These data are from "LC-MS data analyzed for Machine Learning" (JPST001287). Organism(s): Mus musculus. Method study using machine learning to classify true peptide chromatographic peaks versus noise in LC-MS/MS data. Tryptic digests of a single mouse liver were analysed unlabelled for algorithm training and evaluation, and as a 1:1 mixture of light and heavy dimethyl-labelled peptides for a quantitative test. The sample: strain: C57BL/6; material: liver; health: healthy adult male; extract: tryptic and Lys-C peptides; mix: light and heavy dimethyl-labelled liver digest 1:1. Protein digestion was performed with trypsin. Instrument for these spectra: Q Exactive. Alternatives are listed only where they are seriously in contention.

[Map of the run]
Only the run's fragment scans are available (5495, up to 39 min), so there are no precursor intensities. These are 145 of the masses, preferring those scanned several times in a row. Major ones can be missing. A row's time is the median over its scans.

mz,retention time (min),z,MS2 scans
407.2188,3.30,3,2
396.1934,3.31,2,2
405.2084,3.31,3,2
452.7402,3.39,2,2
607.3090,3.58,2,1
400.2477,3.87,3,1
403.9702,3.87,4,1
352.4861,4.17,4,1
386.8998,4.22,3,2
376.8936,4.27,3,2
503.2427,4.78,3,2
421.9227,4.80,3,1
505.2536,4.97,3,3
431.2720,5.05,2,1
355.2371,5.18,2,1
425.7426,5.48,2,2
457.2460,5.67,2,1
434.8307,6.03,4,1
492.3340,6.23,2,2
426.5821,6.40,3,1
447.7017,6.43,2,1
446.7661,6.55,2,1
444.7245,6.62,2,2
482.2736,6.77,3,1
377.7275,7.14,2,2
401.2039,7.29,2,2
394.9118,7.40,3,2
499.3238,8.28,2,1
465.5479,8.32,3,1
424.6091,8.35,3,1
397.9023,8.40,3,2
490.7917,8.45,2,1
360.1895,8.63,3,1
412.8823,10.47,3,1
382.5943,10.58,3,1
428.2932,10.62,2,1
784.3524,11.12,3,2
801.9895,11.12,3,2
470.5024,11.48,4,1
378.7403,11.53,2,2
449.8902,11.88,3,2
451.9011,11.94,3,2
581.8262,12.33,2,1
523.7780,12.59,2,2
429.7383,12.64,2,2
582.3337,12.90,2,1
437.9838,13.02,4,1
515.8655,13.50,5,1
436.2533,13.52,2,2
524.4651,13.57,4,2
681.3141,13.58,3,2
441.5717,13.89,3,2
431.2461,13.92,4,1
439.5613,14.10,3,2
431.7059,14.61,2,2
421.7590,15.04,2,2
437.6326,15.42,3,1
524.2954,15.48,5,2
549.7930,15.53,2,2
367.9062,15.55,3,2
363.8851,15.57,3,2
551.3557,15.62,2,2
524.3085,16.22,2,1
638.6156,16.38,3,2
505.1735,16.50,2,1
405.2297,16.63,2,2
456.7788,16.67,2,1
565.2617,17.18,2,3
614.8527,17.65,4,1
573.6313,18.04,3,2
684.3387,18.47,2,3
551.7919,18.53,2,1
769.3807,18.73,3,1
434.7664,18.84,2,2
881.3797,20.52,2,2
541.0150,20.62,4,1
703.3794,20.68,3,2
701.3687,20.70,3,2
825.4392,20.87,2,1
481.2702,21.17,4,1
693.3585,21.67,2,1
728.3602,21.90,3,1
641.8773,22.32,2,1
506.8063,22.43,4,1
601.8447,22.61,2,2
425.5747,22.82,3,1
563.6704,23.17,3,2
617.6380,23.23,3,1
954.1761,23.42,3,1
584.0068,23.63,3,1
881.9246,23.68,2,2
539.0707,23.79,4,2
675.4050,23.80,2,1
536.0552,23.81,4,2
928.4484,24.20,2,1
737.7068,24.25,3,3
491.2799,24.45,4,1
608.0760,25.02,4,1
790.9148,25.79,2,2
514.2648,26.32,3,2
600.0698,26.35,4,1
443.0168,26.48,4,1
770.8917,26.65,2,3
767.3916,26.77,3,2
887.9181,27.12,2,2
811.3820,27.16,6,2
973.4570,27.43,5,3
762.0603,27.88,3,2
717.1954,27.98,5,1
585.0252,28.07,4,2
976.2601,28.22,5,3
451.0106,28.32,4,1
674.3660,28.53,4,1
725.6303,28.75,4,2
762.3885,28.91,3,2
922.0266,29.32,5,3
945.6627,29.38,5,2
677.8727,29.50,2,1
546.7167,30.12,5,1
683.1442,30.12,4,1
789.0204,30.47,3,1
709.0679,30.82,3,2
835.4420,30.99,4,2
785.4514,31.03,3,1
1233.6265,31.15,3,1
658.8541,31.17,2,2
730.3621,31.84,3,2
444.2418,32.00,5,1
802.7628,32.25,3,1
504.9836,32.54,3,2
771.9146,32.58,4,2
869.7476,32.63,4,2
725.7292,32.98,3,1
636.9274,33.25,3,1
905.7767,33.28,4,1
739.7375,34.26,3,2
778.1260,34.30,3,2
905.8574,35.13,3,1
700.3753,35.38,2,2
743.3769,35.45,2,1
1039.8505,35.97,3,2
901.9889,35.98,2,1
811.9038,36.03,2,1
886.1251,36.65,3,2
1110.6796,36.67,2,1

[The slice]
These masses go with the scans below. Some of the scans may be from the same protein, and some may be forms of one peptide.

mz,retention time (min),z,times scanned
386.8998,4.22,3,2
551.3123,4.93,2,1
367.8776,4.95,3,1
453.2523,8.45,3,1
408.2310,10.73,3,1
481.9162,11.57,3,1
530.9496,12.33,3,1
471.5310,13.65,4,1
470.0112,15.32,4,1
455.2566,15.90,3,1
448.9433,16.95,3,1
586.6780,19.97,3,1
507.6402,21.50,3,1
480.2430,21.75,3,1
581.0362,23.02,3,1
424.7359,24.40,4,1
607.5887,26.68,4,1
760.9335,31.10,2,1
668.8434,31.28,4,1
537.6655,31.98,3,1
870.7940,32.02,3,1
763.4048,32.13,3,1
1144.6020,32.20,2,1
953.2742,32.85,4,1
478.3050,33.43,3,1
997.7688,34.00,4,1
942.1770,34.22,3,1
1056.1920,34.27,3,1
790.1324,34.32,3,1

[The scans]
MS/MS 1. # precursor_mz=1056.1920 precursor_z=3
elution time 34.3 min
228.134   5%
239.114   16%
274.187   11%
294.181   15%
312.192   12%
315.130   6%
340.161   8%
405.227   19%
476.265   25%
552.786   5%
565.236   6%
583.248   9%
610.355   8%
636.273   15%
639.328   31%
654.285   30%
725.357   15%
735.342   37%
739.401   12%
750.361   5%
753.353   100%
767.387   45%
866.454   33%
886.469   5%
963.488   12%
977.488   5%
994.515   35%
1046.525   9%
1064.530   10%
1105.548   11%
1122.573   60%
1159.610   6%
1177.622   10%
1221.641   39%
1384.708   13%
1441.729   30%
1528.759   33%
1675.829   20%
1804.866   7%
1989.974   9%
Fragment ions: 274.187 is y2 +VR; 405.227 is y3 +M; 476.265 is y4 +A; 639.328 is y5 +Y; 767.387 is y6 +Q; 866.454 is y7 +V; 994.515 is y8 +Q; 1122.573 is y9 +Q; 1221.641 is y10 +V; 1384.708 is y11 +Y; 1441.729 is y12 +G; 1528.759 is y13 +S; 1675.829 is y14 +F; 1804.866 is y15 +E; 239.114 is b2 +TH; 340.161 is b3 +T; 583.248 is b5 +QD; 654.285 is b6 +A; 753.353 is b7 +V; 963.488 is b9 +PL; 1064.530 is b10 +T; 1177.622 is b11 +L; 750.361 is y6-NH3; 977.488 is y8-NH3; 1105.548 is y9-NH3; 565.236 is b5-H2O; 636.273 is b6-H2O; 735.342 is b7-H2O; 1046.525 is b10-H2O; 1159.610 is b11-H2O; 725.357 is a7; 228.134 is internal-VQ; 294.181 is internal-PLT-H2O; 312.192 is internal-PLT; 315.130 is internal-QDA; 610.355 is internal-PLTLGQ
Candidates, best first: {"THTQDAVPLTLGQEFSGYVQQVQYAMVR": 0.99}
Source protein: Fumarate hydratase, mitochondrial (Fh, P97807)

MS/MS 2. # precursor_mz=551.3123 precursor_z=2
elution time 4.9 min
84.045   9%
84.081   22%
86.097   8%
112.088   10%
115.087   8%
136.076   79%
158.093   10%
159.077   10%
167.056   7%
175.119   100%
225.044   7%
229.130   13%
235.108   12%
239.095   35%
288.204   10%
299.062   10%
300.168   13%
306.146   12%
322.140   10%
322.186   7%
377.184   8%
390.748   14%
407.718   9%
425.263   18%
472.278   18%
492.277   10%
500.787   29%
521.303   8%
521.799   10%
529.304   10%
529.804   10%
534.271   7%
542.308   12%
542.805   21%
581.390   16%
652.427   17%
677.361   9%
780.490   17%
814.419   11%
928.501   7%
Fragment ions: 175.119 is y1 +R; 288.204 is y2 +I; 425.263 is y3 +H; 581.390 is y4 +K(+28.03); 652.427 is y5 +A; 780.490 is y6 +Q; 390.748 is y6^2+; 472.278 is y7^2+ +Y; 500.787 is y8^2+ +G; 159.077 is b2 +TG; 322.140 is b3 +Y; 677.361 is b6 +QAK(+28.03); 814.419 is b7 +H; 407.718 is b7^2+; 158.093 is y1-NH3; 492.277 is y8-NH3^2+; 542.308 is precursor-H2O^2+; 542.805 is precursor-NH3^2+; 84.045 is Imm-Q-NH3; 86.097 is Imm-L/I; 112.088 is Imm-R-NH3; 136.076 is Imm-Y
Candidates, best first: {"TGYQAK(+28.03)HIR": 0.90}
Source protein: Fatty acid synthase (Fasn, P19096)

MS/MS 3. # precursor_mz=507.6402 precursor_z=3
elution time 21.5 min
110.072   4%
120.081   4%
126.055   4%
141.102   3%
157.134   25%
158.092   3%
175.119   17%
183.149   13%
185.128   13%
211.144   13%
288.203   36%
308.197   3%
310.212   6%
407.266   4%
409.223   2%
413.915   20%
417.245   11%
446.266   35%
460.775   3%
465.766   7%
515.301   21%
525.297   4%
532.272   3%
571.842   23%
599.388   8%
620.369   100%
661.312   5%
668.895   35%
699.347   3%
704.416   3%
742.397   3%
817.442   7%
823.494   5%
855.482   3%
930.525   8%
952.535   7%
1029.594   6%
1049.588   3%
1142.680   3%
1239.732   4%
Fragment ions: 175.119 is y1 +R; 288.203 is y2 +I; 417.245 is y3 +E; 532.272 is y4 +D; 661.312 is y5 +E; 817.442 is y6 +K(+28.03); 409.223 is y6^2+; 930.525 is y7 +I; 465.766 is y7^2+; 1029.594 is y8 +V; 515.301 is y8^2+; 1142.680 is y9 +L; 571.842 is y9^2+; 1239.732 is y10 +P; 620.369 is y10^2+; 413.915 is y10^3+; 668.895 is y11^2+ +P; 446.266 is y11^3+; 704.416 is y12^2+ +A; 185.128 is b2 +LA; 158.092 is y1-NH3; 157.134 is a2; 183.149 is internal-PL-CO; 211.144 is internal-PL; 308.197 is internal-PPL; 310.212 is internal-PLV; 407.266 is internal-PPLV
Candidates, best first: {"LAPPLVIK(+28.03)EDEIR": 0.90}
Source protein: Ornithine aminotransferase, mitochondrial (Oat, P29758)

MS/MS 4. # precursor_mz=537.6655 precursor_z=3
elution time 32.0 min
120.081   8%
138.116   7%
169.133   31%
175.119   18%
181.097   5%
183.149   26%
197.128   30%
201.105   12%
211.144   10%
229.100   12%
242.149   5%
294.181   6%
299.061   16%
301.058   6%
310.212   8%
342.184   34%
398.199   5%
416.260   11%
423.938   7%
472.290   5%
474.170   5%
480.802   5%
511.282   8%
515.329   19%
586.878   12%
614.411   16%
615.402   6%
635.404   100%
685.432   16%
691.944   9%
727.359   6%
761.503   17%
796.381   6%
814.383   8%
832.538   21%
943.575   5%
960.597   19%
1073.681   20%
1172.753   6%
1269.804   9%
Fragment ions: 175.119 is y1 +R; 761.503 is y6; 832.538 is y7 +A; 960.597 is y8 +Q; 480.802 is y8^2+; 1073.681 is y9 +I; 1172.753 is y10 +V; 586.878 is y10^2+; 1269.804 is y11 +P; 635.404 is y11^2+; 423.938 is y11^3+; 691.944 is y12^2+ +I; 229.100 is b2 +MP; 342.184 is b3 +I; 943.575 is y8-NH3; 472.290 is y8-NH3^2+; 201.105 is a2; 169.133 is internal-PV-CO; 183.149 is internal-PI-CO; 197.128 is internal-PV; 211.144 is internal-PI; 242.149 is internal-IQ; 310.212 is internal-IPV; 120.081 is Imm-F
Candidates, best first: {"MPIPVIQAFGILK(+28.03)R": 0.80, "other": 0.20}
Source protein: Fumarate hydratase, mitochondrial (Fh, P97807), if the peptide is right

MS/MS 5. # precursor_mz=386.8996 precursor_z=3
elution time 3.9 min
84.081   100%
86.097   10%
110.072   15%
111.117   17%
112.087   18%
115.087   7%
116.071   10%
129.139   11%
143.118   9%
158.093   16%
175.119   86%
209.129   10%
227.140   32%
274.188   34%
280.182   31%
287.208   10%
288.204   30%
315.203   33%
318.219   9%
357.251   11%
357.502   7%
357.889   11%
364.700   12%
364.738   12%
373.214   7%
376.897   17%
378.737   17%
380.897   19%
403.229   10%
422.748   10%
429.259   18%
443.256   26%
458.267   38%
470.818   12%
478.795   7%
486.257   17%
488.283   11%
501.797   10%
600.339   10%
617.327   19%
Fragment ions: 175.119 is y1 +R; 274.188 is y2 +V; 403.229 is y3 +E; 280.182 is y4^2+ +K(+28.03); 373.214 is y6^2+ +GE; 422.748 is y7^2+ +V; 458.267 is y8^2+ +A; 357.889 is y9^3+ +K(+28.03); 315.203 is b3 +SK(+28.03)A; 600.339 is b6 +VGE; 378.737 is b7^2+ +K(+28.03); 443.256 is b8^2+ +E; 158.093 is y1-NH3; 364.700 is y6-NH3^2+; 227.140 is b2-NH3; 287.208 is a3; 380.897 is precursor-H2O^3+; 112.087 is Imm-R-NH3
Candidates, best first: {"SK(+28.03)AVGEK(+28.03)EVR": 0.85, "other": 0.15}
Source protein: NADH dehydrogenase [ubiquinone] 1 alpha subcomplex subunit 9, mitochondrial (Ndufa9, Q9DC69)

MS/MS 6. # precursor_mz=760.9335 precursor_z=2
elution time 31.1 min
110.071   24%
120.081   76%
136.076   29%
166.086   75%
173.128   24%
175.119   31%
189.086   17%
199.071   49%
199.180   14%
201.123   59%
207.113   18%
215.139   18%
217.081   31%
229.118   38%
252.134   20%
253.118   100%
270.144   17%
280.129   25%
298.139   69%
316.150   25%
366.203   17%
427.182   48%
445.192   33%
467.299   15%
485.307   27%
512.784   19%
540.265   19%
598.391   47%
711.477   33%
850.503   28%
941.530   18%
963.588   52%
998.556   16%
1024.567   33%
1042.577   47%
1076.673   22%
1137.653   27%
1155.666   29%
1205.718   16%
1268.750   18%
Fragment ions: 166.086 is y1 +F; 253.118 is y2 +S; 366.203 is y3 +L; 850.503 is y7; 963.588 is y8 +I; 1076.673 is y9 +I; 1205.718 is y10 +E; 217.081 is b2 +ES; 316.150 is b3 +V; 445.192 is b4 +E; 941.530 is b8; 1042.577 is b9 +T; 1155.666 is b10 +I; 1268.750 is b11 +L; 199.071 is b2-H2O; 298.139 is b3-H2O; 427.182 is b4-H2O; 540.265 is b5-H2O; 1024.567 is b9-H2O; 512.784 is b9-H2O^2+; 1137.653 is b10-H2O; 189.086 is a2; 173.128 is internal-LS-CO; 201.123 is internal-LS; 215.139 is internal-TI; 229.118 is internal-VE; 485.307 is internal-INK(+28.03)T; 120.081 is Imm-F
Candidates, best first: {"ESVEIINK(+28.03)TILSF": 0.85, "other": 0.15}
Source protein: Ornithine aminotransferase, mitochondrial (Oat, P29758)

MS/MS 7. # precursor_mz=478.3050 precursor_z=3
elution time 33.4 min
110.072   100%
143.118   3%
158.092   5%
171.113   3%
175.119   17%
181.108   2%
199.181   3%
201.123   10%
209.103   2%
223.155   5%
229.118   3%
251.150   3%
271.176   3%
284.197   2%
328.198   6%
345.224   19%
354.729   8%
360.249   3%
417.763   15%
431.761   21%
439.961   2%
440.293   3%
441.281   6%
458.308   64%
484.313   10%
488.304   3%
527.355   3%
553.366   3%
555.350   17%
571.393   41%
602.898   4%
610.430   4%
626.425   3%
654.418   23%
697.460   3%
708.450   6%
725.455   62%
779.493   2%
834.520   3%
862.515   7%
Fragment ions: 175.119 is y1 +R; 345.224 is y3 +GI; 458.308 is y4 +L; 571.393 is y5 +I; 708.450 is y6 +H; 354.729 is y6^2+; 779.493 is y7 +A; 553.366 is y10^2+ +K(+28.03)AV; 602.898 is y11^2+ +V; 439.961 is y12^3+ +L; 229.118 is b2 +DL; 484.313 is b4 +VK(+28.03); 555.350 is b5 +A; 654.418 is b6 +V; 725.455 is b7 +A; 862.515 is b8 +H; 431.761 is b8^2+; 488.304 is b9^2+ +I; 158.092 is y1-NH3; 271.176 is y2-NH3; 328.198 is y3-NH3; 441.281 is y4-NH3; 201.123 is a2; 527.355 is a5; 626.425 is a6; 697.460 is a7; 834.520 is a8; 143.118 is internal-AV-CO; 171.113 is internal-AV; 181.108 is internal-AH-CO; 209.103 is internal-AH; 223.155 is internal-HI-CO; 251.150 is internal-HI; 284.197 is internal-ILG; 110.072 is Imm-H; 440.293 is y12^3+ isotope
Candidates, best first: {"DLVK(+28.03)AVAHILGIR": 0.90}
Source protein: Fatty acid synthase (Fasn, P19096)

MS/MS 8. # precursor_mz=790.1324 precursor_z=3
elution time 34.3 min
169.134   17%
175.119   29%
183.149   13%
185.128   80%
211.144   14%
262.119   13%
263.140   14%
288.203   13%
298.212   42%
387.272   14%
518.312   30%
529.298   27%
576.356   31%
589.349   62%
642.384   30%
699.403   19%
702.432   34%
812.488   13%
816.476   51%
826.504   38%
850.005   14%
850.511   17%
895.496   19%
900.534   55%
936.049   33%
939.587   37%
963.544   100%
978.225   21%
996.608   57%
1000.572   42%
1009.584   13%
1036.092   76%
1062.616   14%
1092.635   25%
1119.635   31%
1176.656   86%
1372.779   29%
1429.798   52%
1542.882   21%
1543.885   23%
Fragment ions: 175.119 is y1 +R; 288.203 is y2 +L; 387.272 is y3 +V; 518.312 is y4 +M; 589.349 is y5 +A; 702.432 is y6 +L; 816.476 is y7 +N; 963.544 is y8 +F; 1062.616 is y9 +V; 1119.635 is y10 +G; 1176.656 is y11 +G; 1372.779 is y13 +PV; 1429.798 is y14 +G; 1542.882 is y15 +L; 850.005 is y16^2+ +K(+28.03); 900.534 is y17^2+ +T; 936.049 is y18^2+ +A; 1000.572 is y19^2+ +E; 1036.092 is y20^2+ +A; 1092.635 is y21^2+ +I; 185.128 is b2 +AL; 298.212 is b3 +I; 826.504 is b8; 939.587 is b9 +L; 996.608 is b10 +G; 262.119 is internal-FN; 850.511 is y16^2+ isotope; 1543.885 is y15 isotope
Candidates, best first: {"ALIAEATK(+28.03)LGPVGGVFNLAMVLR": 0.90}
Source protein: Fatty acid synthase (Fasn, P19096)

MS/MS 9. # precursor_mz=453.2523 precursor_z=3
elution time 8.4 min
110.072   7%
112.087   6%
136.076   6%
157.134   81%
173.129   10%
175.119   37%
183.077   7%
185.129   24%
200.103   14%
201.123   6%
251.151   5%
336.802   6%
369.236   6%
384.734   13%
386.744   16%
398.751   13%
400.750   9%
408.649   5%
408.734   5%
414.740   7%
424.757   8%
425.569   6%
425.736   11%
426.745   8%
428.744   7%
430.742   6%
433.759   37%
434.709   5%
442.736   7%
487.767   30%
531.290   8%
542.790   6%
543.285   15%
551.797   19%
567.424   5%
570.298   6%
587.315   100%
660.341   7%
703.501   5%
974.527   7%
Fragment ions: 175.119 is y1 +R; 531.290 is y5; 408.734 is y7^2+ +K(+28.03)E; 974.527 is y9 +AS; 487.767 is y9^2+; 551.797 is y10^2+ +Q; 587.315 is y11^2+ +A; 185.129 is b2 +AI; 542.790 is y10-H2O^2+; 543.285 is y10-NH3^2+; 157.134 is a2; 200.103 is internal-AQ; 112.087 is Imm-R-NH3
Candidates, best first: {"AIAQASK(+28.03)EAGVER": 0.90}
Source protein: NADH dehydrogenase [ubiquinone] 1 alpha subcomplex subunit 9, mitochondrial (Ndufa9, Q9DC69)

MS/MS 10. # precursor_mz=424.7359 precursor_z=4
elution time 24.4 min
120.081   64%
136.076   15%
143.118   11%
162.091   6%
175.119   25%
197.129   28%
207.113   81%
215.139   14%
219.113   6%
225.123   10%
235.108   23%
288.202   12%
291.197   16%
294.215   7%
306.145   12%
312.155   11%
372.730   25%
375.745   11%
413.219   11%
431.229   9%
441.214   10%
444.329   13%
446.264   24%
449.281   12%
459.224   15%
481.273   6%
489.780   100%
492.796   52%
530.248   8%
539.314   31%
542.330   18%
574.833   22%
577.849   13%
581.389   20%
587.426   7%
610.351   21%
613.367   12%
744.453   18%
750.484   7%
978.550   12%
Fragment ions: 175.119 is y1 +R; 288.202 is y2 +L; 444.329 is y3 +K(+28.03); 581.389 is y4 +H; 291.197 is y4^2+; 744.453 is y5 +Y; 372.730 is y5^2+; 446.264 is y6^2+ +F; 978.550 is y7 +S; 489.780 is y7^2+; 539.314 is y8^2+ +V; 574.833 is y9^2+ +A; 610.351 is y10^2+ +A; 225.123 is b2-H2O; 312.155 is b3-H2O; 459.224 is b4-H2O; 215.139 is a2; 207.113 is internal-SF-CO; 219.113 is internal-FA; 235.108 is internal-SF; 306.145 is internal-SFA; 120.081 is Imm-F; 136.076 is Imm-Y
Candidates, best first: {"ELSFAAVSFYHK(+28.03)LR": 0.90}
Source protein: Fatty acid synthase (Fasn, P19096)

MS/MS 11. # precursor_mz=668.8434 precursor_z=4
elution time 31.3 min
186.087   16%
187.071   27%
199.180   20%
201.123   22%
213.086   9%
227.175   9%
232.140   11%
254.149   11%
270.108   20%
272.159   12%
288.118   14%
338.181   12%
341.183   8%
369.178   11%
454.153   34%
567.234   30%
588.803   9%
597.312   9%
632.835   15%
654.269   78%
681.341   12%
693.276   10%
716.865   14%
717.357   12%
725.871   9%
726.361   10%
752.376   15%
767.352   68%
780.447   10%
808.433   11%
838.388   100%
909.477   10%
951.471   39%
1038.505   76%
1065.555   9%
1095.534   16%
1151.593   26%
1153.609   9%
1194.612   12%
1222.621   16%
Fragment ions: 454.153 is y3 +GC(+119.00)R; 567.234 is y4 +L; 654.269 is y5 +S; 767.352 is y6 +L; 838.388 is y7 +A; 951.471 is y8 +I; 1151.593 is y10 +IS; 1222.621 is y11 +A; 187.071 is b2 +GE; 288.118 is b3 +T; 1038.505 is b11; 1095.534 is b12 +G; 1194.612 is b13 +V; 725.871 is b16^2+ +GQA; 270.108 is b3-H2O; 369.178 is b4-H2O; 588.803 is b13-H2O^2+; 681.341 is b15-H2O^2+; 716.865 is b16-H2O^2+; 717.357 is b16-NH3^2+; 752.376 is b17-H2O^2+; 909.477 is b20-NH3^2+; 186.087 is internal-GQ; 199.180 is internal-LI-CO; 201.123 is internal-TV; 227.175 is internal-LI; 254.149 is internal-AIS-H2O; 272.159 is internal-AIS; 338.181 is internal-IHS
Candidates, best first: {"GETVLIHSGSGGVGQAAISIALSLGC(+119.00)R": 0.85, "other": 0.15}
Source protein: Fatty acid synthase (Fasn, P19096)

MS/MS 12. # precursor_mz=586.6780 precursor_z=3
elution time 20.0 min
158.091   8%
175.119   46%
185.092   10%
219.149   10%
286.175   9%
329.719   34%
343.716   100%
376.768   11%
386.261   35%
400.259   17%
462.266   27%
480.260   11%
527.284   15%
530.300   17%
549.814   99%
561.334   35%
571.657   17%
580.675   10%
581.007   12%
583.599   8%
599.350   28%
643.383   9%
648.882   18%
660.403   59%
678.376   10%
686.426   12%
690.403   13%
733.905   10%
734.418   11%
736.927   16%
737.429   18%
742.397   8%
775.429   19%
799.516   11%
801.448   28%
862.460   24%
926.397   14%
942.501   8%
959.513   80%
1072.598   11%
Fragment ions: 175.119 is y1 +R; 462.266 is y4 +TSV; 561.334 is y5 +V; 660.403 is y6 +V; 775.429 is y7 +D; 862.460 is y8 +S; 959.513 is y9 +P; 480.260 is y9^2+; 1072.598 is y10 +L; 736.927 is y13^2+ +LMK(+28.03); 801.448 is y14^2+ +E; 286.175 is b2 +(+28.03)-KE; 530.300 is b4 +LM; 686.426 is b5 +K(+28.03); 343.716 is b5^2+; 799.516 is b6 +L; 400.259 is b6^2+; 549.814 is b9^2+ +PSD; 599.350 is b10^2+ +V; 648.882 is b11^2+ +V; 158.091 is y1-NH3; 690.403 is b12-H2O^2+; 580.675 is precursor-H2O^3+; 185.092 is internal-PS; 581.007 is precursor-H2O^3+ isotope; 737.429 is y13^2+ isotope
Candidates, best first: {"(+28.03)-KELMK(+28.03)LPSDVVTSVR": 0.90}
Source protein: Ornithine aminotransferase, mitochondrial (Oat, P29758)

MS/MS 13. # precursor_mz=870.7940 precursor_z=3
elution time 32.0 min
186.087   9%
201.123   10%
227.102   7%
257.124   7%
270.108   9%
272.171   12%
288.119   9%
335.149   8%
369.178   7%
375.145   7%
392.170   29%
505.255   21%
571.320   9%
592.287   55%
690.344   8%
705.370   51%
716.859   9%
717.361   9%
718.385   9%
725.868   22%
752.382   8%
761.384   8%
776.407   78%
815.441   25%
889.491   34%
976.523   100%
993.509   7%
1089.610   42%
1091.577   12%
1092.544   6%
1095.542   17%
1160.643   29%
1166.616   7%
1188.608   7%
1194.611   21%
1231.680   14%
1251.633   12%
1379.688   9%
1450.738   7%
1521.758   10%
Against scan 11, the neutral mass is about 61.98 Da lighter. Recurring here: that scan's b3, b12, b13 and b16^2+. Moved by the same mass: that scan's y3 to 392.170, y4 to 505.255, y5 to 592.287, y6 to 705.370, y7 to 776.407.
Fragment ions: 335.149 is y2 +C(+57.02)R; 392.170 is y3 +G; 505.255 is y4 +L; 592.287 is y5 +S; 705.370 is y6 +L; 776.407 is y7 +A; 889.491 is y8 +I; 976.523 is y9 +S; 1089.610 is y10 +I; 1160.643 is y11 +A; 1231.680 is y12 +A; 815.441 is y17^2+; 288.119 is b3 +GET; 1095.542 is b12; 1194.611 is b13 +V; 1251.633 is b14 +G; 1379.688 is b15 +Q; 690.344 is b15^2+; 1450.738 is b16 +A; 725.868 is b16^2+; 1521.758 is b17 +A; 761.384 is b17^2+; 375.145 is y3-NH3; 270.108 is b3-H2O; 369.178 is b4-H2O; 716.859 is b16-H2O^2+; 752.382 is b17-H2O^2+; 1166.616 is a13; 186.087 is internal-GQ; 201.123 is internal-TV; 257.124 is internal-GQA; 717.361 is b16-H2O^2+ isotope
Candidates, best first: {"GETVLIHSGSGGVGQAAISIALSLGC(+57.02)R": 0.99}
Source protein: Fatty acid synthase (Fasn, P19096)

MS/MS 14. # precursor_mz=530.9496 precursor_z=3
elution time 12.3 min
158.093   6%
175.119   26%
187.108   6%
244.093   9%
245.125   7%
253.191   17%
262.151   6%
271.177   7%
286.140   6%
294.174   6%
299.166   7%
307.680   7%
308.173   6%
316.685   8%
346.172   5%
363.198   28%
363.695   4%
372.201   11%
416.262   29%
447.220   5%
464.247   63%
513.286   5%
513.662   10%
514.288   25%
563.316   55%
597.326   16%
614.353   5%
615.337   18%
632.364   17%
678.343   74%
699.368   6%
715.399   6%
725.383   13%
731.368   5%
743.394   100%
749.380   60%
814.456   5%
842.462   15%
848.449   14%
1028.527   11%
Fragment ions: 175.119 is y1 +R; 262.151 is y2 +S; 363.198 is y3 +T; 464.247 is y4 +T; 563.316 is y5 +V; 678.343 is y6 +D; 749.380 is y7 +A; 848.449 is y8 +V; 514.288 is b4; 615.337 is b5 +T; 308.173 is b5^2+; 743.394 is b6 +Q; 372.201 is b6^2+; 842.462 is b7 +V; 1028.527 is b9 +AD; 158.093 is y1-NH3; 245.125 is y2-NH3; 346.172 is y3-NH3; 447.220 is y4-NH3; 731.368 is y7-H2O; 253.191 is b2-NH3; 597.326 is b5-H2O; 299.166 is b5-H2O^2+; 725.383 is b6-H2O; 715.399 is a6; 286.140 is internal-VAD
Candidates, best first: {"LK(+28.03)EDTQVADVTTSR": 0.85, "other": 0.15}
Source protein: Fatty acid synthase (Fasn, P19096)

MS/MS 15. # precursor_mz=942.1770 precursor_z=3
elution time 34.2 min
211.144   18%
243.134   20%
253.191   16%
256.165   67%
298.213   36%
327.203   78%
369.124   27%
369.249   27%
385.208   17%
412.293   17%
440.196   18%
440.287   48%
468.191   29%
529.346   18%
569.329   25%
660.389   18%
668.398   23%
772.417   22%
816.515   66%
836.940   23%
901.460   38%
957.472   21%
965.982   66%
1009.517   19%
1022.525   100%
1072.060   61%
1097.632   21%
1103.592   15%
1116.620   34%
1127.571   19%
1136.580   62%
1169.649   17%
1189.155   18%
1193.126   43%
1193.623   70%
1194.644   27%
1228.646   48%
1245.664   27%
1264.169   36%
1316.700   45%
Fragment ions: 529.346 is y5; 660.389 is y6 +M; 816.515 is y7 +K(+28.03); 1116.620 is y10 +NAD; 1245.664 is y11 +E; 1316.700 is y12 +A; 772.417 is y14^2+ +NL; 836.940 is y15^2+ +E; 901.460 is y16^2+ +E; 965.982 is y17^2+ +E; 1022.525 is y18^2+ +L; 1072.060 is y19^2+ +V; 1136.580 is y20^2+ +E; 1193.126 is y21^2+ +L; 1228.646 is y22^2+ +A; 1264.169 is y23^2+ +A; 298.213 is b3 +IAI; 369.249 is b4 +A; 440.287 is b5 +A; 957.472 is y17-NH3^2+; 1127.571 is y20-H2O^2+; 412.293 is a5; 243.134 is internal-LE; 256.165 is internal-AIA; 327.203 is internal-AIAA; 385.208 is internal-AALE; 1193.623 is y21^2+ isotope
Candidates, best first: {"IAIAALEVLEEENLAENADK(+28.03)MGAILR": 0.90}
Source protein: Ornithine aminotransferase, mitochondrial (Oat, P29758)

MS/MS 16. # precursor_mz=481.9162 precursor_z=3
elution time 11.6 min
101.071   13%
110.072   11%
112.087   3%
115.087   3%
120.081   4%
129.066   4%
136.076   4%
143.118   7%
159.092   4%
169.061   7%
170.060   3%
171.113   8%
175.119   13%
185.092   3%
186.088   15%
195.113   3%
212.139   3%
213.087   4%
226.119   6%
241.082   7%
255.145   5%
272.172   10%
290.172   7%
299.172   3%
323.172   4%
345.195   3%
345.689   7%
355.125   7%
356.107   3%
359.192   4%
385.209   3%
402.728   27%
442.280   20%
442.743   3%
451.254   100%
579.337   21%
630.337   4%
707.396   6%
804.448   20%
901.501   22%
Fragment ions: 175.119 is y1 +R; 272.172 is y2 +P; 442.280 is y4 +GL; 579.337 is y5 +H; 290.172 is y5^2+; 707.396 is y6 +Q; 804.448 is y7 +P; 402.728 is y7^2+; 901.501 is y8 +P; 451.254 is y8^2+; 171.113 is b2 +LG; 299.172 is b3 +Q; 255.145 is y2-NH3; 345.689 is y6-NH3^2+; 442.743 is y8-NH3^2+; 143.118 is a2; 185.092 is internal-DP-CO; 186.088 is internal-GQ; 195.113 is internal-PP; 213.087 is internal-DP; 226.119 is internal-PQ; 323.172 is internal-PPQ; 630.337 is internal-PPQHGL; 101.071 is Imm-Q; 110.072 is Imm-H; 112.087 is Imm-R-NH3
Candidates, best first: {"LGQEDPPQHGLPR": 0.99}
Source protein: Fatty acid synthase (Fasn, P19096)

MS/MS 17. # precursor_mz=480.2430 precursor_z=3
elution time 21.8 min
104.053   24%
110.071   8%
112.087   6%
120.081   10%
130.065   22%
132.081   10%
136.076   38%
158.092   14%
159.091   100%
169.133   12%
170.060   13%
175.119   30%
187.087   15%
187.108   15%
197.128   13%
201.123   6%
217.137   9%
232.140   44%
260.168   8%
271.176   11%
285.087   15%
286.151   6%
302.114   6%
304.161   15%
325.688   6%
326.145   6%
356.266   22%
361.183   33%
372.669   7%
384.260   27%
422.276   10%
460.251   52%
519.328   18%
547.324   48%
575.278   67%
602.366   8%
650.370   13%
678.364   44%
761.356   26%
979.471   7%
Fragment ions: 175.119 is y1 +R; 232.140 is y2 +G; 361.183 is y3 +E; 460.251 is y4 +V; 575.278 is y5 +D; 761.356 is y6 +W; 271.176 is b3 +GK(+28.03)G; 384.260 is b4 +I; 547.324 is b5 +Y; 678.364 is b6 +M; 979.471 is b8 +WD; 158.092 is y1-NH3; 372.669 is y6-NH3^2+; 197.128 is b2-NH3; 356.266 is a4; 519.328 is a5; 650.370 is a6; 302.114 is internal-WD; 104.053 is Imm-M; 112.087 is Imm-R-NH3; 136.076 is Imm-Y; 159.091 is Imm-W
Candidates, best first: {"GK(+28.03)GIYMWDVEGR": 0.85, "other": 0.15}
Source protein: Ornithine aminotransferase, mitochondrial (Oat, P29758)

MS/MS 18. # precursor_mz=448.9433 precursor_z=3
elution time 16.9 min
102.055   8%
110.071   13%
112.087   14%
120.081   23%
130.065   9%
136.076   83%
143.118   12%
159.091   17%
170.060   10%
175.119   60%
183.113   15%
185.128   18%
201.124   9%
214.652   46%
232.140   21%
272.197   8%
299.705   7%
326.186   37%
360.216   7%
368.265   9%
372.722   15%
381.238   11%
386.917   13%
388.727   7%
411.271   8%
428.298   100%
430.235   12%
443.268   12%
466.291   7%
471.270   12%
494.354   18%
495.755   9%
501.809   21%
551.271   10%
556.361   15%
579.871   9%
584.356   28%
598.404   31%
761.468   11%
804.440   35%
Fragment ions: 175.119 is y1 +R; 428.298 is y3 +PK(+28.03); 214.652 is y3^2+; 598.404 is y5 +GL; 299.705 is y5^2+; 761.468 is y6 +Y; 381.238 is y6^2+; 466.291 is y8^2+ +GL; 501.809 is y9^2+ +A; 579.871 is y10^2+ +K(+28.03); 386.917 is y10^3+; 471.270 is b4; 584.356 is b5 +L; 804.440 is b7 +YG; 411.271 is y3-NH3; 372.722 is y6-NH3^2+; 326.186 is b2-NH3; 556.361 is a5; 443.268 is precursor-NH3^3+; 112.087 is Imm-R-NH3; 136.076 is Imm-Y; 159.091 is Imm-W
Candidates, best first: {"WK(+28.03)AGLYGLPK(+28.03)R": 0.90}
Source protein: Fatty acid synthase (Fasn, P19096)

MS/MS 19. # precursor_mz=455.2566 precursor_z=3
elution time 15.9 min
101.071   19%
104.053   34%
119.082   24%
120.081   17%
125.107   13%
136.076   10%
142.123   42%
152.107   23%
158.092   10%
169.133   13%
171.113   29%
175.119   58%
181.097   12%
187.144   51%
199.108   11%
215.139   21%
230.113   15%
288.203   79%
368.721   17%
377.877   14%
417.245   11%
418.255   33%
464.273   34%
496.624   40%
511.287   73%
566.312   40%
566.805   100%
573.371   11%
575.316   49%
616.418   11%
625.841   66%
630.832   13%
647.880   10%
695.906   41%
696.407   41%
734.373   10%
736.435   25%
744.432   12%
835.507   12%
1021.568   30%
Fragment ions: 175.119 is y1 +R; 288.203 is y2 +L; 417.245 is y3 +E; 573.371 is y4 +K(+28.03); 736.435 is y5 +Y; 368.721 is y5^2+; 835.507 is y6 +V; 418.255 is y6^2+; 1021.568 is y8 +GE; 511.287 is y8^2+; 575.316 is y9^2+ +Q; 625.841 is y10^2+ +T; 215.139 is b2 +LT; 158.092 is y1-NH3; 566.312 is y9-H2O^2+; 566.805 is y9-NH3^2+; 187.144 is a2; 230.113 is internal-TQ; 101.071 is Imm-Q; 136.076 is Imm-Y
Candidates, best first: {"LTQGEVYK(+28.03)ELR": 0.90}
Source protein: Fatty acid synthase (Fasn, P19096)

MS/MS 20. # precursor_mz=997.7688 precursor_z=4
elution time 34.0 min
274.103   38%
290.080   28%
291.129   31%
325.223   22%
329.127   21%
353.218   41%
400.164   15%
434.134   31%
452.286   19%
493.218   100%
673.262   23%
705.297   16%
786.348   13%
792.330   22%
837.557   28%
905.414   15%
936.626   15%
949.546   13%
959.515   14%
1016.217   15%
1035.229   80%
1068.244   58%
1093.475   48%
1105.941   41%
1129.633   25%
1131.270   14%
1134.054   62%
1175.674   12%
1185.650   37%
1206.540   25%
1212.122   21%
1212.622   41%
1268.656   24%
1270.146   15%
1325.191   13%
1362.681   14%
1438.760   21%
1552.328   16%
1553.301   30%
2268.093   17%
Fragment ions: 493.218 is y4; 705.297 is y6 +PD; 792.330 is y7 +S; 905.414 is y8 +L; 1093.475 is y10 +GM; 1362.681 is y12 +K(+28.03)L; 1134.054 is y20^2+; 1212.122 is y21^2+ +K(+28.03); 1268.656 is y22^2+ +L; 1325.191 is y23^2+ +L; 1438.760 is y25^2+ +NL; 959.515 is y25^3+; 1016.217 is y27^3+ +GI; 1552.328 is y28^2+ +G; 1035.229 is y28^3+; 1068.244 is y29^3+ +V; 1105.941 is y30^3+ +L; 1129.633 is y31^3+ +A; 1185.650 is y33^3+ +PA; 274.103 is b3 +SGE; 434.134 is b4 +C(+57.02); 673.262 is b7 +PAA; 786.348 is b8 +L; 290.080 is internal-EC(+57.02); 329.127 is internal-C(+57.02)PA; 353.218 is internal-PAAL; 400.164 is internal-C(+57.02)PAA; 452.286 is internal-PAALV; 1212.622 is y21^2+ isotope
Candidates, best first: {"SGEC(+57.02)PAALVGGINLLLK(+28.03)PNTSVQFMK(+28.03)LGMLSPDGTC(+57.02)R": 0.90}
Source protein: Fatty acid synthase (Fasn, P19096)

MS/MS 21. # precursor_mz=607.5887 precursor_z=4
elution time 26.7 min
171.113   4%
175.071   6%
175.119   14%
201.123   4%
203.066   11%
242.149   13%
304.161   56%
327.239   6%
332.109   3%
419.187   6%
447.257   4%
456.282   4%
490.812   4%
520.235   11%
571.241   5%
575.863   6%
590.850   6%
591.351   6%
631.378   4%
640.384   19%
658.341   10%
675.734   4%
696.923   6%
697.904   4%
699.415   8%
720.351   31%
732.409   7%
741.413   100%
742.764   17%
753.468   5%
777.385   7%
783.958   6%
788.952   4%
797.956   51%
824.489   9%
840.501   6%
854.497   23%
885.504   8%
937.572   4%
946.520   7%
Fragment ions: 175.119 is y1 +R; 304.161 is y2 +E; 419.187 is y3 +D; 520.235 is y4 +T; 720.351 is y6 +LS; 946.520 is y8 +LL; 885.504 is y16^2+; 675.734 is y18^3+ +VK(+28.03); 699.415 is y19^3+ +A; 203.066 is b2 +SD; 332.109 is b3 +E; 658.341 is b6 +AVK(+28.03); 590.850 is b11^2+; 640.384 is b12^2+ +V; 741.413 is b14^2+ +SD; 797.956 is b15^2+ +L; 854.497 is b16^2+ +L; 631.378 is b12-H2O^2+; 732.409 is b14-H2O^2+; 788.952 is b15-H2O^2+; 175.071 is a2; 171.113 is internal-AV; 201.123 is internal-LS; 327.239 is internal-AVK(+28.03); 456.282 is internal-EAVK(+28.03); 591.351 is b11^2+ isotope
Candidates, best first: {"SDEAVK(+28.03)PLGVK(+28.03)VSDLLLSTDER": 0.85, "other": 0.15}
Source protein: Fatty acid synthase (Fasn, P19096)

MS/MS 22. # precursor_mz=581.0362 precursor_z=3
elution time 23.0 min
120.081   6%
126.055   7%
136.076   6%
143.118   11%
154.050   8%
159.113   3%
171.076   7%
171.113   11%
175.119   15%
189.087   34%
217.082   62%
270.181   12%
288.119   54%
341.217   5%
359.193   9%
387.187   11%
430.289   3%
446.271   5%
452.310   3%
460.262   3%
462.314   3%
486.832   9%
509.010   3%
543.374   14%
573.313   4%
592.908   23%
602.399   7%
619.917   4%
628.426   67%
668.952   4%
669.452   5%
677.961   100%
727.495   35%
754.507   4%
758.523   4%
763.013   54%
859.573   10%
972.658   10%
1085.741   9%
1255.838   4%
Fragment ions: 175.119 is y1 +R; 446.271 is y4 +SLA; 602.399 is y5 +K(+28.03); 758.523 is y6 +K(+28.03); 859.573 is y7 +T; 430.289 is y7^2+; 972.658 is y8 +L; 486.832 is y8^2+; 1085.741 is y9 +L; 543.374 is y9^2+; 592.908 is y10^2+ +V; 1255.838 is y11 +A; 628.426 is y11^2+; 677.961 is y12^2+ +V; 727.495 is y13^2+ +V; 763.013 is y14^2+ +A; 509.010 is y14^3+; 217.082 is b2 +SE; 288.119 is b3 +A; 387.187 is b4 +V; 619.917 is y11-NH3^2+; 668.952 is y12-H2O^2+; 669.452 is y12-NH3^2+; 754.507 is y14-NH3^2+; 189.087 is a2; 359.193 is a4; 143.118 is internal-AV-CO; 171.113 is internal-AV; 270.181 is internal-AVV; 341.217 is internal-AVVA
Candidates, best first: {"SEAVVAVLLTK(+28.03)K(+28.03)SLAR": 0.90}
Source protein: Fatty acid synthase (Fasn, P19096)

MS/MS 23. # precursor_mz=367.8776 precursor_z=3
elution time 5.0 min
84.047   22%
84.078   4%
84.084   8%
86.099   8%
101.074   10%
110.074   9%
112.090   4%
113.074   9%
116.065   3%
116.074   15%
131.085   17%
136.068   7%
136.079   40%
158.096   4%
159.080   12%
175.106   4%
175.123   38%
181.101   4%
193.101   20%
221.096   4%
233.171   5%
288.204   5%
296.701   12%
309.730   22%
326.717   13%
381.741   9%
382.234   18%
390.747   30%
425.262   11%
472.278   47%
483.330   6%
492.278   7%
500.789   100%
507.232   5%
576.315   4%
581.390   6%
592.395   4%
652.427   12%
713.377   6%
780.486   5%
Same neutral mass as scan 2, at another charge and at about the same time. The peaks in common include scan 2's y2, y3, y4, y5, y6, y6^2+, y7^2+ and y8^2+.
Fragment ions: 288.204 is y2 +IR; 425.262 is y3 +H; 581.390 is y4 +K(+28.03); 652.427 is y5 +A; 326.717 is y5^2+; 780.486 is y6 +Q; 390.747 is y6^2+; 472.278 is y7^2+ +Y; 500.789 is y8^2+ +G; 382.234 is y6-NH3^2+; 492.278 is y8-NH3^2+
Candidates, best first: {"TGYQAK(+28.03)HIR": 0.90}
Source protein: Fatty acid synthase (Fasn, P19096)

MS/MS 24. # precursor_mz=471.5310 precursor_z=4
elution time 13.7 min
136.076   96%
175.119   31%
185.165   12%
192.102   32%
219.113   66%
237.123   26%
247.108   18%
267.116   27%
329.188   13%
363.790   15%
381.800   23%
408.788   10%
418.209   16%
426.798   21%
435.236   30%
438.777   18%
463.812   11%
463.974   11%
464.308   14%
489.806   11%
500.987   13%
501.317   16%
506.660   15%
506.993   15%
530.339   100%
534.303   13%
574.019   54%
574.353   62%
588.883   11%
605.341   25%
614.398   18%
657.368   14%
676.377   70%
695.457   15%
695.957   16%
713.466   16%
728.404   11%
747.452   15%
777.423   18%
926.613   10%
Fragment ions: 175.119 is y1 +R; 501.317 is y4 +VQV; 614.398 is y5 +L; 713.466 is y6 +V; 926.613 is y8 +GK(+28.03); 463.812 is y8^2+; 588.883 is y10^2+ +HI; 695.457 is y12^2+ +GK(+28.03); 463.974 is y12^3+; 506.660 is y13^3+ +Q; 530.339 is y14^3+ +A; 574.019 is y15^3+ +M; 267.116 is a2; 136.076 is Imm-Y; 464.308 is y12^3+ isotope; 506.993 is y13^3+ isotope; 574.353 is y15^3+ isotope; 695.957 is y12^2+ isotope
Candidates, best first: {"YMAQGK(+28.03)HIGK(+28.03)VLVQVR": 0.85, "other": 0.15}
Source protein: Fatty acid synthase (Fasn, P19096)

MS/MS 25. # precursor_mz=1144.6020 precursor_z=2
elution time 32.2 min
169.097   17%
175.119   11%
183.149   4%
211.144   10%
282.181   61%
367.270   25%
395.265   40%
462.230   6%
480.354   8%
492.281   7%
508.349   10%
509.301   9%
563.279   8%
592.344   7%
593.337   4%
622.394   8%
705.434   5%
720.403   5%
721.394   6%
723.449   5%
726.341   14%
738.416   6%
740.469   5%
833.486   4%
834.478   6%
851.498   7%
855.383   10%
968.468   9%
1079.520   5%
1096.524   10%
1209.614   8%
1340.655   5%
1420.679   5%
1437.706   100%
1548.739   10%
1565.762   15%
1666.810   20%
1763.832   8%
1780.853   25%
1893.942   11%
Fragment ions: 175.119 is y1 +R; 462.230 is y4 +ATD; 563.279 is y5 +T; 726.341 is y6 +Y; 855.383 is y7 +E; 968.468 is y8 +L; 1096.524 is y9 +Q; 1209.614 is y10 +L; 1340.655 is y11 +M; 1437.706 is y12 +P; 1565.762 is y13 +Q; 1666.810 is y14 +T; 1780.853 is y15 +N; 1893.942 is y16 +L; 211.144 is b2 +IP; 282.181 is b3 +A; 395.265 is b4 +L; 508.349 is b5 +L; 622.394 is b6 +N; 851.498 is b8 +TQ; 1420.679 is y12-NH3; 1548.739 is y13-NH3; 1763.832 is y15-NH3; 705.434 is b7-H2O; 833.486 is b8-H2O; 834.478 is b8-NH3; 183.149 is a2; 367.270 is a4; 480.354 is a5; 169.097 is internal-PA
Candidates, best first: {"IPALLNTQPMLQLEYTATDR": 0.99}
Source protein: Fatty acid synthase (Fasn, P19096)

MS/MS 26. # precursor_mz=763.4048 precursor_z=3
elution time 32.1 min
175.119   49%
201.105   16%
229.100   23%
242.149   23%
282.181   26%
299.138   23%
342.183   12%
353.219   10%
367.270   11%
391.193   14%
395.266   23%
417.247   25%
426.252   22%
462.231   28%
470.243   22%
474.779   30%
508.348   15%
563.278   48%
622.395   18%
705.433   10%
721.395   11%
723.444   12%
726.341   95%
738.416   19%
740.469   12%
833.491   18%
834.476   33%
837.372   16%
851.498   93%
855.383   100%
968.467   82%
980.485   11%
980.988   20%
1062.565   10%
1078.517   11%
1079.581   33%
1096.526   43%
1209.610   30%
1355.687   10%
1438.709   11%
The same neutral mass as scan 25, in a different charge state and at about the same time. The peaks in common include scan 25's y1, y4, y5, y6, y7, y8, y9 and y10.
Fragment ions: 175.119 is y1 +R; 391.193 is y3 +TD; 462.231 is y4 +A; 563.278 is y5 +T; 726.341 is y6 +Y; 855.383 is y7 +E; 968.467 is y8 +L; 1096.526 is y9 +Q; 1209.610 is y10 +L; 282.181 is b3 +IPA; 395.266 is b4 +L; 508.348 is b5 +L; 622.395 is b6 +N; 723.444 is b7 +T; 851.498 is b8 +Q; 1079.581 is b10 +PM; 837.372 is y7-H2O; 1078.517 is y9-H2O; 705.433 is b7-H2O; 833.491 is b8-H2O; 834.476 is b8-NH3; 1062.565 is b10-NH3; 367.270 is a4; 201.105 is internal-PM-CO; 229.100 is internal-PM; 242.149 is internal-LQ; 342.183 is internal-PML; 470.243 is internal-QPML
Candidates, best first: {"IPALLNTQPMLQLEYTATDR": 0.98}
Source protein: Fatty acid synthase (Fasn, P19096)

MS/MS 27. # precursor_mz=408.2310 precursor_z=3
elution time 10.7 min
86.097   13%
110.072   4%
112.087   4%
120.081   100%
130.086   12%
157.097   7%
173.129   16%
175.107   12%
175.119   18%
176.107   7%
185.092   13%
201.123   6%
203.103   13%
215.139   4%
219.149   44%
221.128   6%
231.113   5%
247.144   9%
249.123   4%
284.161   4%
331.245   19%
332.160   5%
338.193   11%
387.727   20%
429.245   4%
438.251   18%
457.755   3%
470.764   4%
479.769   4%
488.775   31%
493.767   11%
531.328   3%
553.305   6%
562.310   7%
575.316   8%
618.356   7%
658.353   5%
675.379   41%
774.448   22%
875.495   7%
Fragment ions: 175.119 is y1 +R; 331.245 is y2 +K(+28.03); 531.328 is y4 +AE; 618.356 is y5 +S; 675.379 is y6 +G; 338.193 is y6^2+; 774.448 is y7 +V; 387.727 is y7^2+; 875.495 is y8 +T; 438.251 is y8^2+; 488.775 is y9^2+ +T; 562.310 is y10^2+ +F; 247.144 is b2 +VF; 658.353 is y6-NH3; 429.245 is y8-H2O^2+; 479.769 is y9-H2O^2+; 553.305 is y10-H2O^2+; 219.149 is a2; 157.097 is internal-VG; 173.129 is internal-TV-CO; 175.107 is internal-TT-CO; 185.092 is internal-TT-H2O; 201.123 is internal-TV; 203.103 is internal-TT; 221.128 is internal-FT-CO; 231.113 is internal-FT-H2O; 249.123 is internal-FT; 112.087 is Imm-R-NH3; 120.081 is Imm-F
Candidates, best first: {"VFTTVGSAEK(+28.03)R": 0.90}
Source protein: Fatty acid synthase (Fasn, P19096)

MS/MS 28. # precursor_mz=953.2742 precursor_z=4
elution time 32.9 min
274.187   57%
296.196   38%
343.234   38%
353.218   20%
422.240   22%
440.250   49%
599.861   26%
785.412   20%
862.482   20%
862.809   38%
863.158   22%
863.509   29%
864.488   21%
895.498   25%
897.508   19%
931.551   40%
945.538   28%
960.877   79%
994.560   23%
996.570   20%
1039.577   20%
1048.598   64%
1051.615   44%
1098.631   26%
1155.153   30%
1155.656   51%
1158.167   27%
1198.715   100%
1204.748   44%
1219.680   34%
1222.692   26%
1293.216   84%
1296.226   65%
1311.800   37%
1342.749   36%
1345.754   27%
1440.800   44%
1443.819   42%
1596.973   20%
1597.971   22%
Fragment ions: 274.187 is y2 +VR; 945.538 is y9; 1198.715 is y11 +PK(+28.03); 599.861 is y11^2+; 1311.800 is y12 +L; 1596.973 is y15 +ATI; 931.551 is y17^2+ +HQ; 1048.598 is y19^2+ +SF; 1155.153 is y21^2+ +NV; 1219.680 is y22^2+ +E; 1293.216 is y23^2+ +F; 862.482 is y23^3+; 1342.749 is y24^2+ +V; 895.498 is y24^3+; 1440.800 is y26^2+ +PV; 960.877 is y26^3+; 994.560 is y27^3+ +T; 996.570 is y18-NH3^2+; 1039.577 is y19-H2O^2+; 353.218 is b4-H2O; 440.250 is b5-H2O; 296.196 is internal-PVV; 862.809 is y23^3+ isotope; 1155.656 is y21^2+ isotope; 1597.971 is y15 isotope
Candidates, best first: {"SLGLSLEETPVVFENVSFHQATILPK(+28.03)TGTVALEVR": 0.40, "other": 0.60}
Source protein: Fatty acid synthase (Fasn, P19096), if the peptide is right

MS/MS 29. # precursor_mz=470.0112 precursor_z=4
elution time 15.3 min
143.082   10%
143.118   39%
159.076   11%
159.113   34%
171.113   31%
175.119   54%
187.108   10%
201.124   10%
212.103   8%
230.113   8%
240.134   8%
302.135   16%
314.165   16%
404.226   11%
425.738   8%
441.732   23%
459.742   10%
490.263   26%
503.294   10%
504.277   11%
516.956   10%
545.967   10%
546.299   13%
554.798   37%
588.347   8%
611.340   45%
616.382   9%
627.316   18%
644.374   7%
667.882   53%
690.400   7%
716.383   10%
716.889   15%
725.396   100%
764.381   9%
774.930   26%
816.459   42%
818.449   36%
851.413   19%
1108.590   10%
Fragment ions: 175.119 is y1 +R; 490.263 is y4 +SLD; 314.165 is y5^2+ +H; 764.381 is y6 +H; 851.413 is y7 +S; 504.277 is y8^2+ +K(+28.03); 1108.590 is y9 +T; 554.798 is y9^2+; 611.340 is y10^2+ +I; 667.882 is y11^2+ +L; 725.396 is y12^2+ +D; 774.930 is y13^2+ +V; 516.956 is y13^3+; 818.449 is y14^2+ +S; 545.967 is y14^3+; 171.113 is b2 +VA; 716.889 is y12-NH3^2+; 143.118 is a2; 143.082 is internal-AA; 159.076 is internal-AS; 159.113 is internal-SV-CO; 187.108 is internal-SV; 201.124 is internal-SL; 212.103 is internal-AAS-H2O; 230.113 is internal-AAS; 302.135 is internal-SVD; 546.299 is y14^3+ isotope
Candidates, best first: {"VAASVDLITK(+28.03)SHHSLDR": 0.90}
Source protein: Fatty acid synthase (Fasn, P19096)

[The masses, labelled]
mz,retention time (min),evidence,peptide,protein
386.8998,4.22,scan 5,SK(+28.03)AVGEK(+28.03)EVR,Ndufa9
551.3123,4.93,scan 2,TGYQAK(+28.03)HIR,Fasn
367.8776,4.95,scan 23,TGYQAK(+28.03)HIR,Fasn
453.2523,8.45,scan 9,AIAQASK(+28.03)EAGVER,Ndufa9
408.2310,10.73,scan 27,VFTTVGSAEK(+28.03)R,Fasn
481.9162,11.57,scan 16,LGQEDPPQHGLPR,Fasn
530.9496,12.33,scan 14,LK(+28.03)EDTQVADVTTSR,Fasn
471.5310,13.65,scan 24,YMAQGK(+28.03)HIGK(+28.03)VLVQVR,Fasn
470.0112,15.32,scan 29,VAASVDLITK(+28.03)SHHSLDR,Fasn
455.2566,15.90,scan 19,LTQGEVYK(+28.03)ELR,Fasn
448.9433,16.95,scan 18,WK(+28.03)AGLYGLPK(+28.03)R,Fasn
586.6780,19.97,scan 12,(+28.03)-KELMK(+28.03)LPSDVVTSVR,Oat
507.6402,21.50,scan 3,LAPPLVIK(+28.03)EDEIR,Oat
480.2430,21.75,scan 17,GK(+28.03)GIYMWDVEGR,Oat
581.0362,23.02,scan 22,SEAVVAVLLTK(+28.03)K(+28.03)SLAR,Fasn
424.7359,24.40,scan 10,ELSFAAVSFYHK(+28.03)LR,Fasn
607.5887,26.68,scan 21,SDEAVK(+28.03)PLGVK(+28.03)VSDLLLSTDER,Fasn
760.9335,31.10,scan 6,ESVEIINK(+28.03)TILSF,Oat
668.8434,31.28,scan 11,GETVLIHSGSGGVGQAAISIALSLGC(+119.00)R,Fasn
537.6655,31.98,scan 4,MPIPVIQAFGILK(+28.03)R (uncertain),"Fh, if the peptide is right"
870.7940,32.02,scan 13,GETVLIHSGSGGVGQAAISIALSLGC(+57.02)R,Fasn
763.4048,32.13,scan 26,IPALLNTQPMLQLEYTATDR,Fasn
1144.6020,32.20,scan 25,IPALLNTQPMLQLEYTATDR,Fasn
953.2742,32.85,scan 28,SLGLSLEETPVVFENVSFHQATILPK(+28.03)TGTVALEVR (only a guess),"Fasn, if the peptide is right"
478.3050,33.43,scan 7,DLVK(+28.03)AVAHILGIR,Fasn
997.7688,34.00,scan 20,SGEC(+57.02)PAALVGGINLLLK(+28.03)PNTSVQFMK(+28.03)LGMLSPDGTC(+57.02)R,Fasn
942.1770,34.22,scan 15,IAIAALEVLEEENLAENADK(+28.03)MGAILR,Oat
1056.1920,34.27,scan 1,THTQDAVPLTLGQEFSGYVQQVQYAMVR,Fh
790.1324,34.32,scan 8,ALIAEATK(+28.03)LGPVGGVFNLAMVLR,Fasn

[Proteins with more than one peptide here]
- Scans 2, 7, 8, 10, 11, 13, 14, 16, 18, 19, 20, 21, 22, 23, 24, 25, 26, 27 and 29: 16 peptides of Fatty acid synthase (Fasn, P19096). These scans cover residues 40-50, 177-213, 225-240, 523-544, 986-996, 1070-1083, 1163-1175, 1251-1270, 1661-1698, 1835-1850, 1915-1923, 1947-1969, 2120-2132, 2390-2406 and 2408-2421 of its 2504 residues. Scan 28 may belong here too.
- Scans 3, 6, 12, 15 and 17: 5 peptides of Ornithine aminotransferase, mitochondrial (Oat, P29758). These scans cover residues 65-76, 332-372 and 414-439 of its 439 residues.
- Scans 5 and 9: 2 peptides of NADH dehydrogenase [ubiquinone] 1 alpha subcomplex subunit 9, mitochondrial (Ndufa9, Q9DC69). These scans cover residues 151-163 and 183-192 of its 377 residues.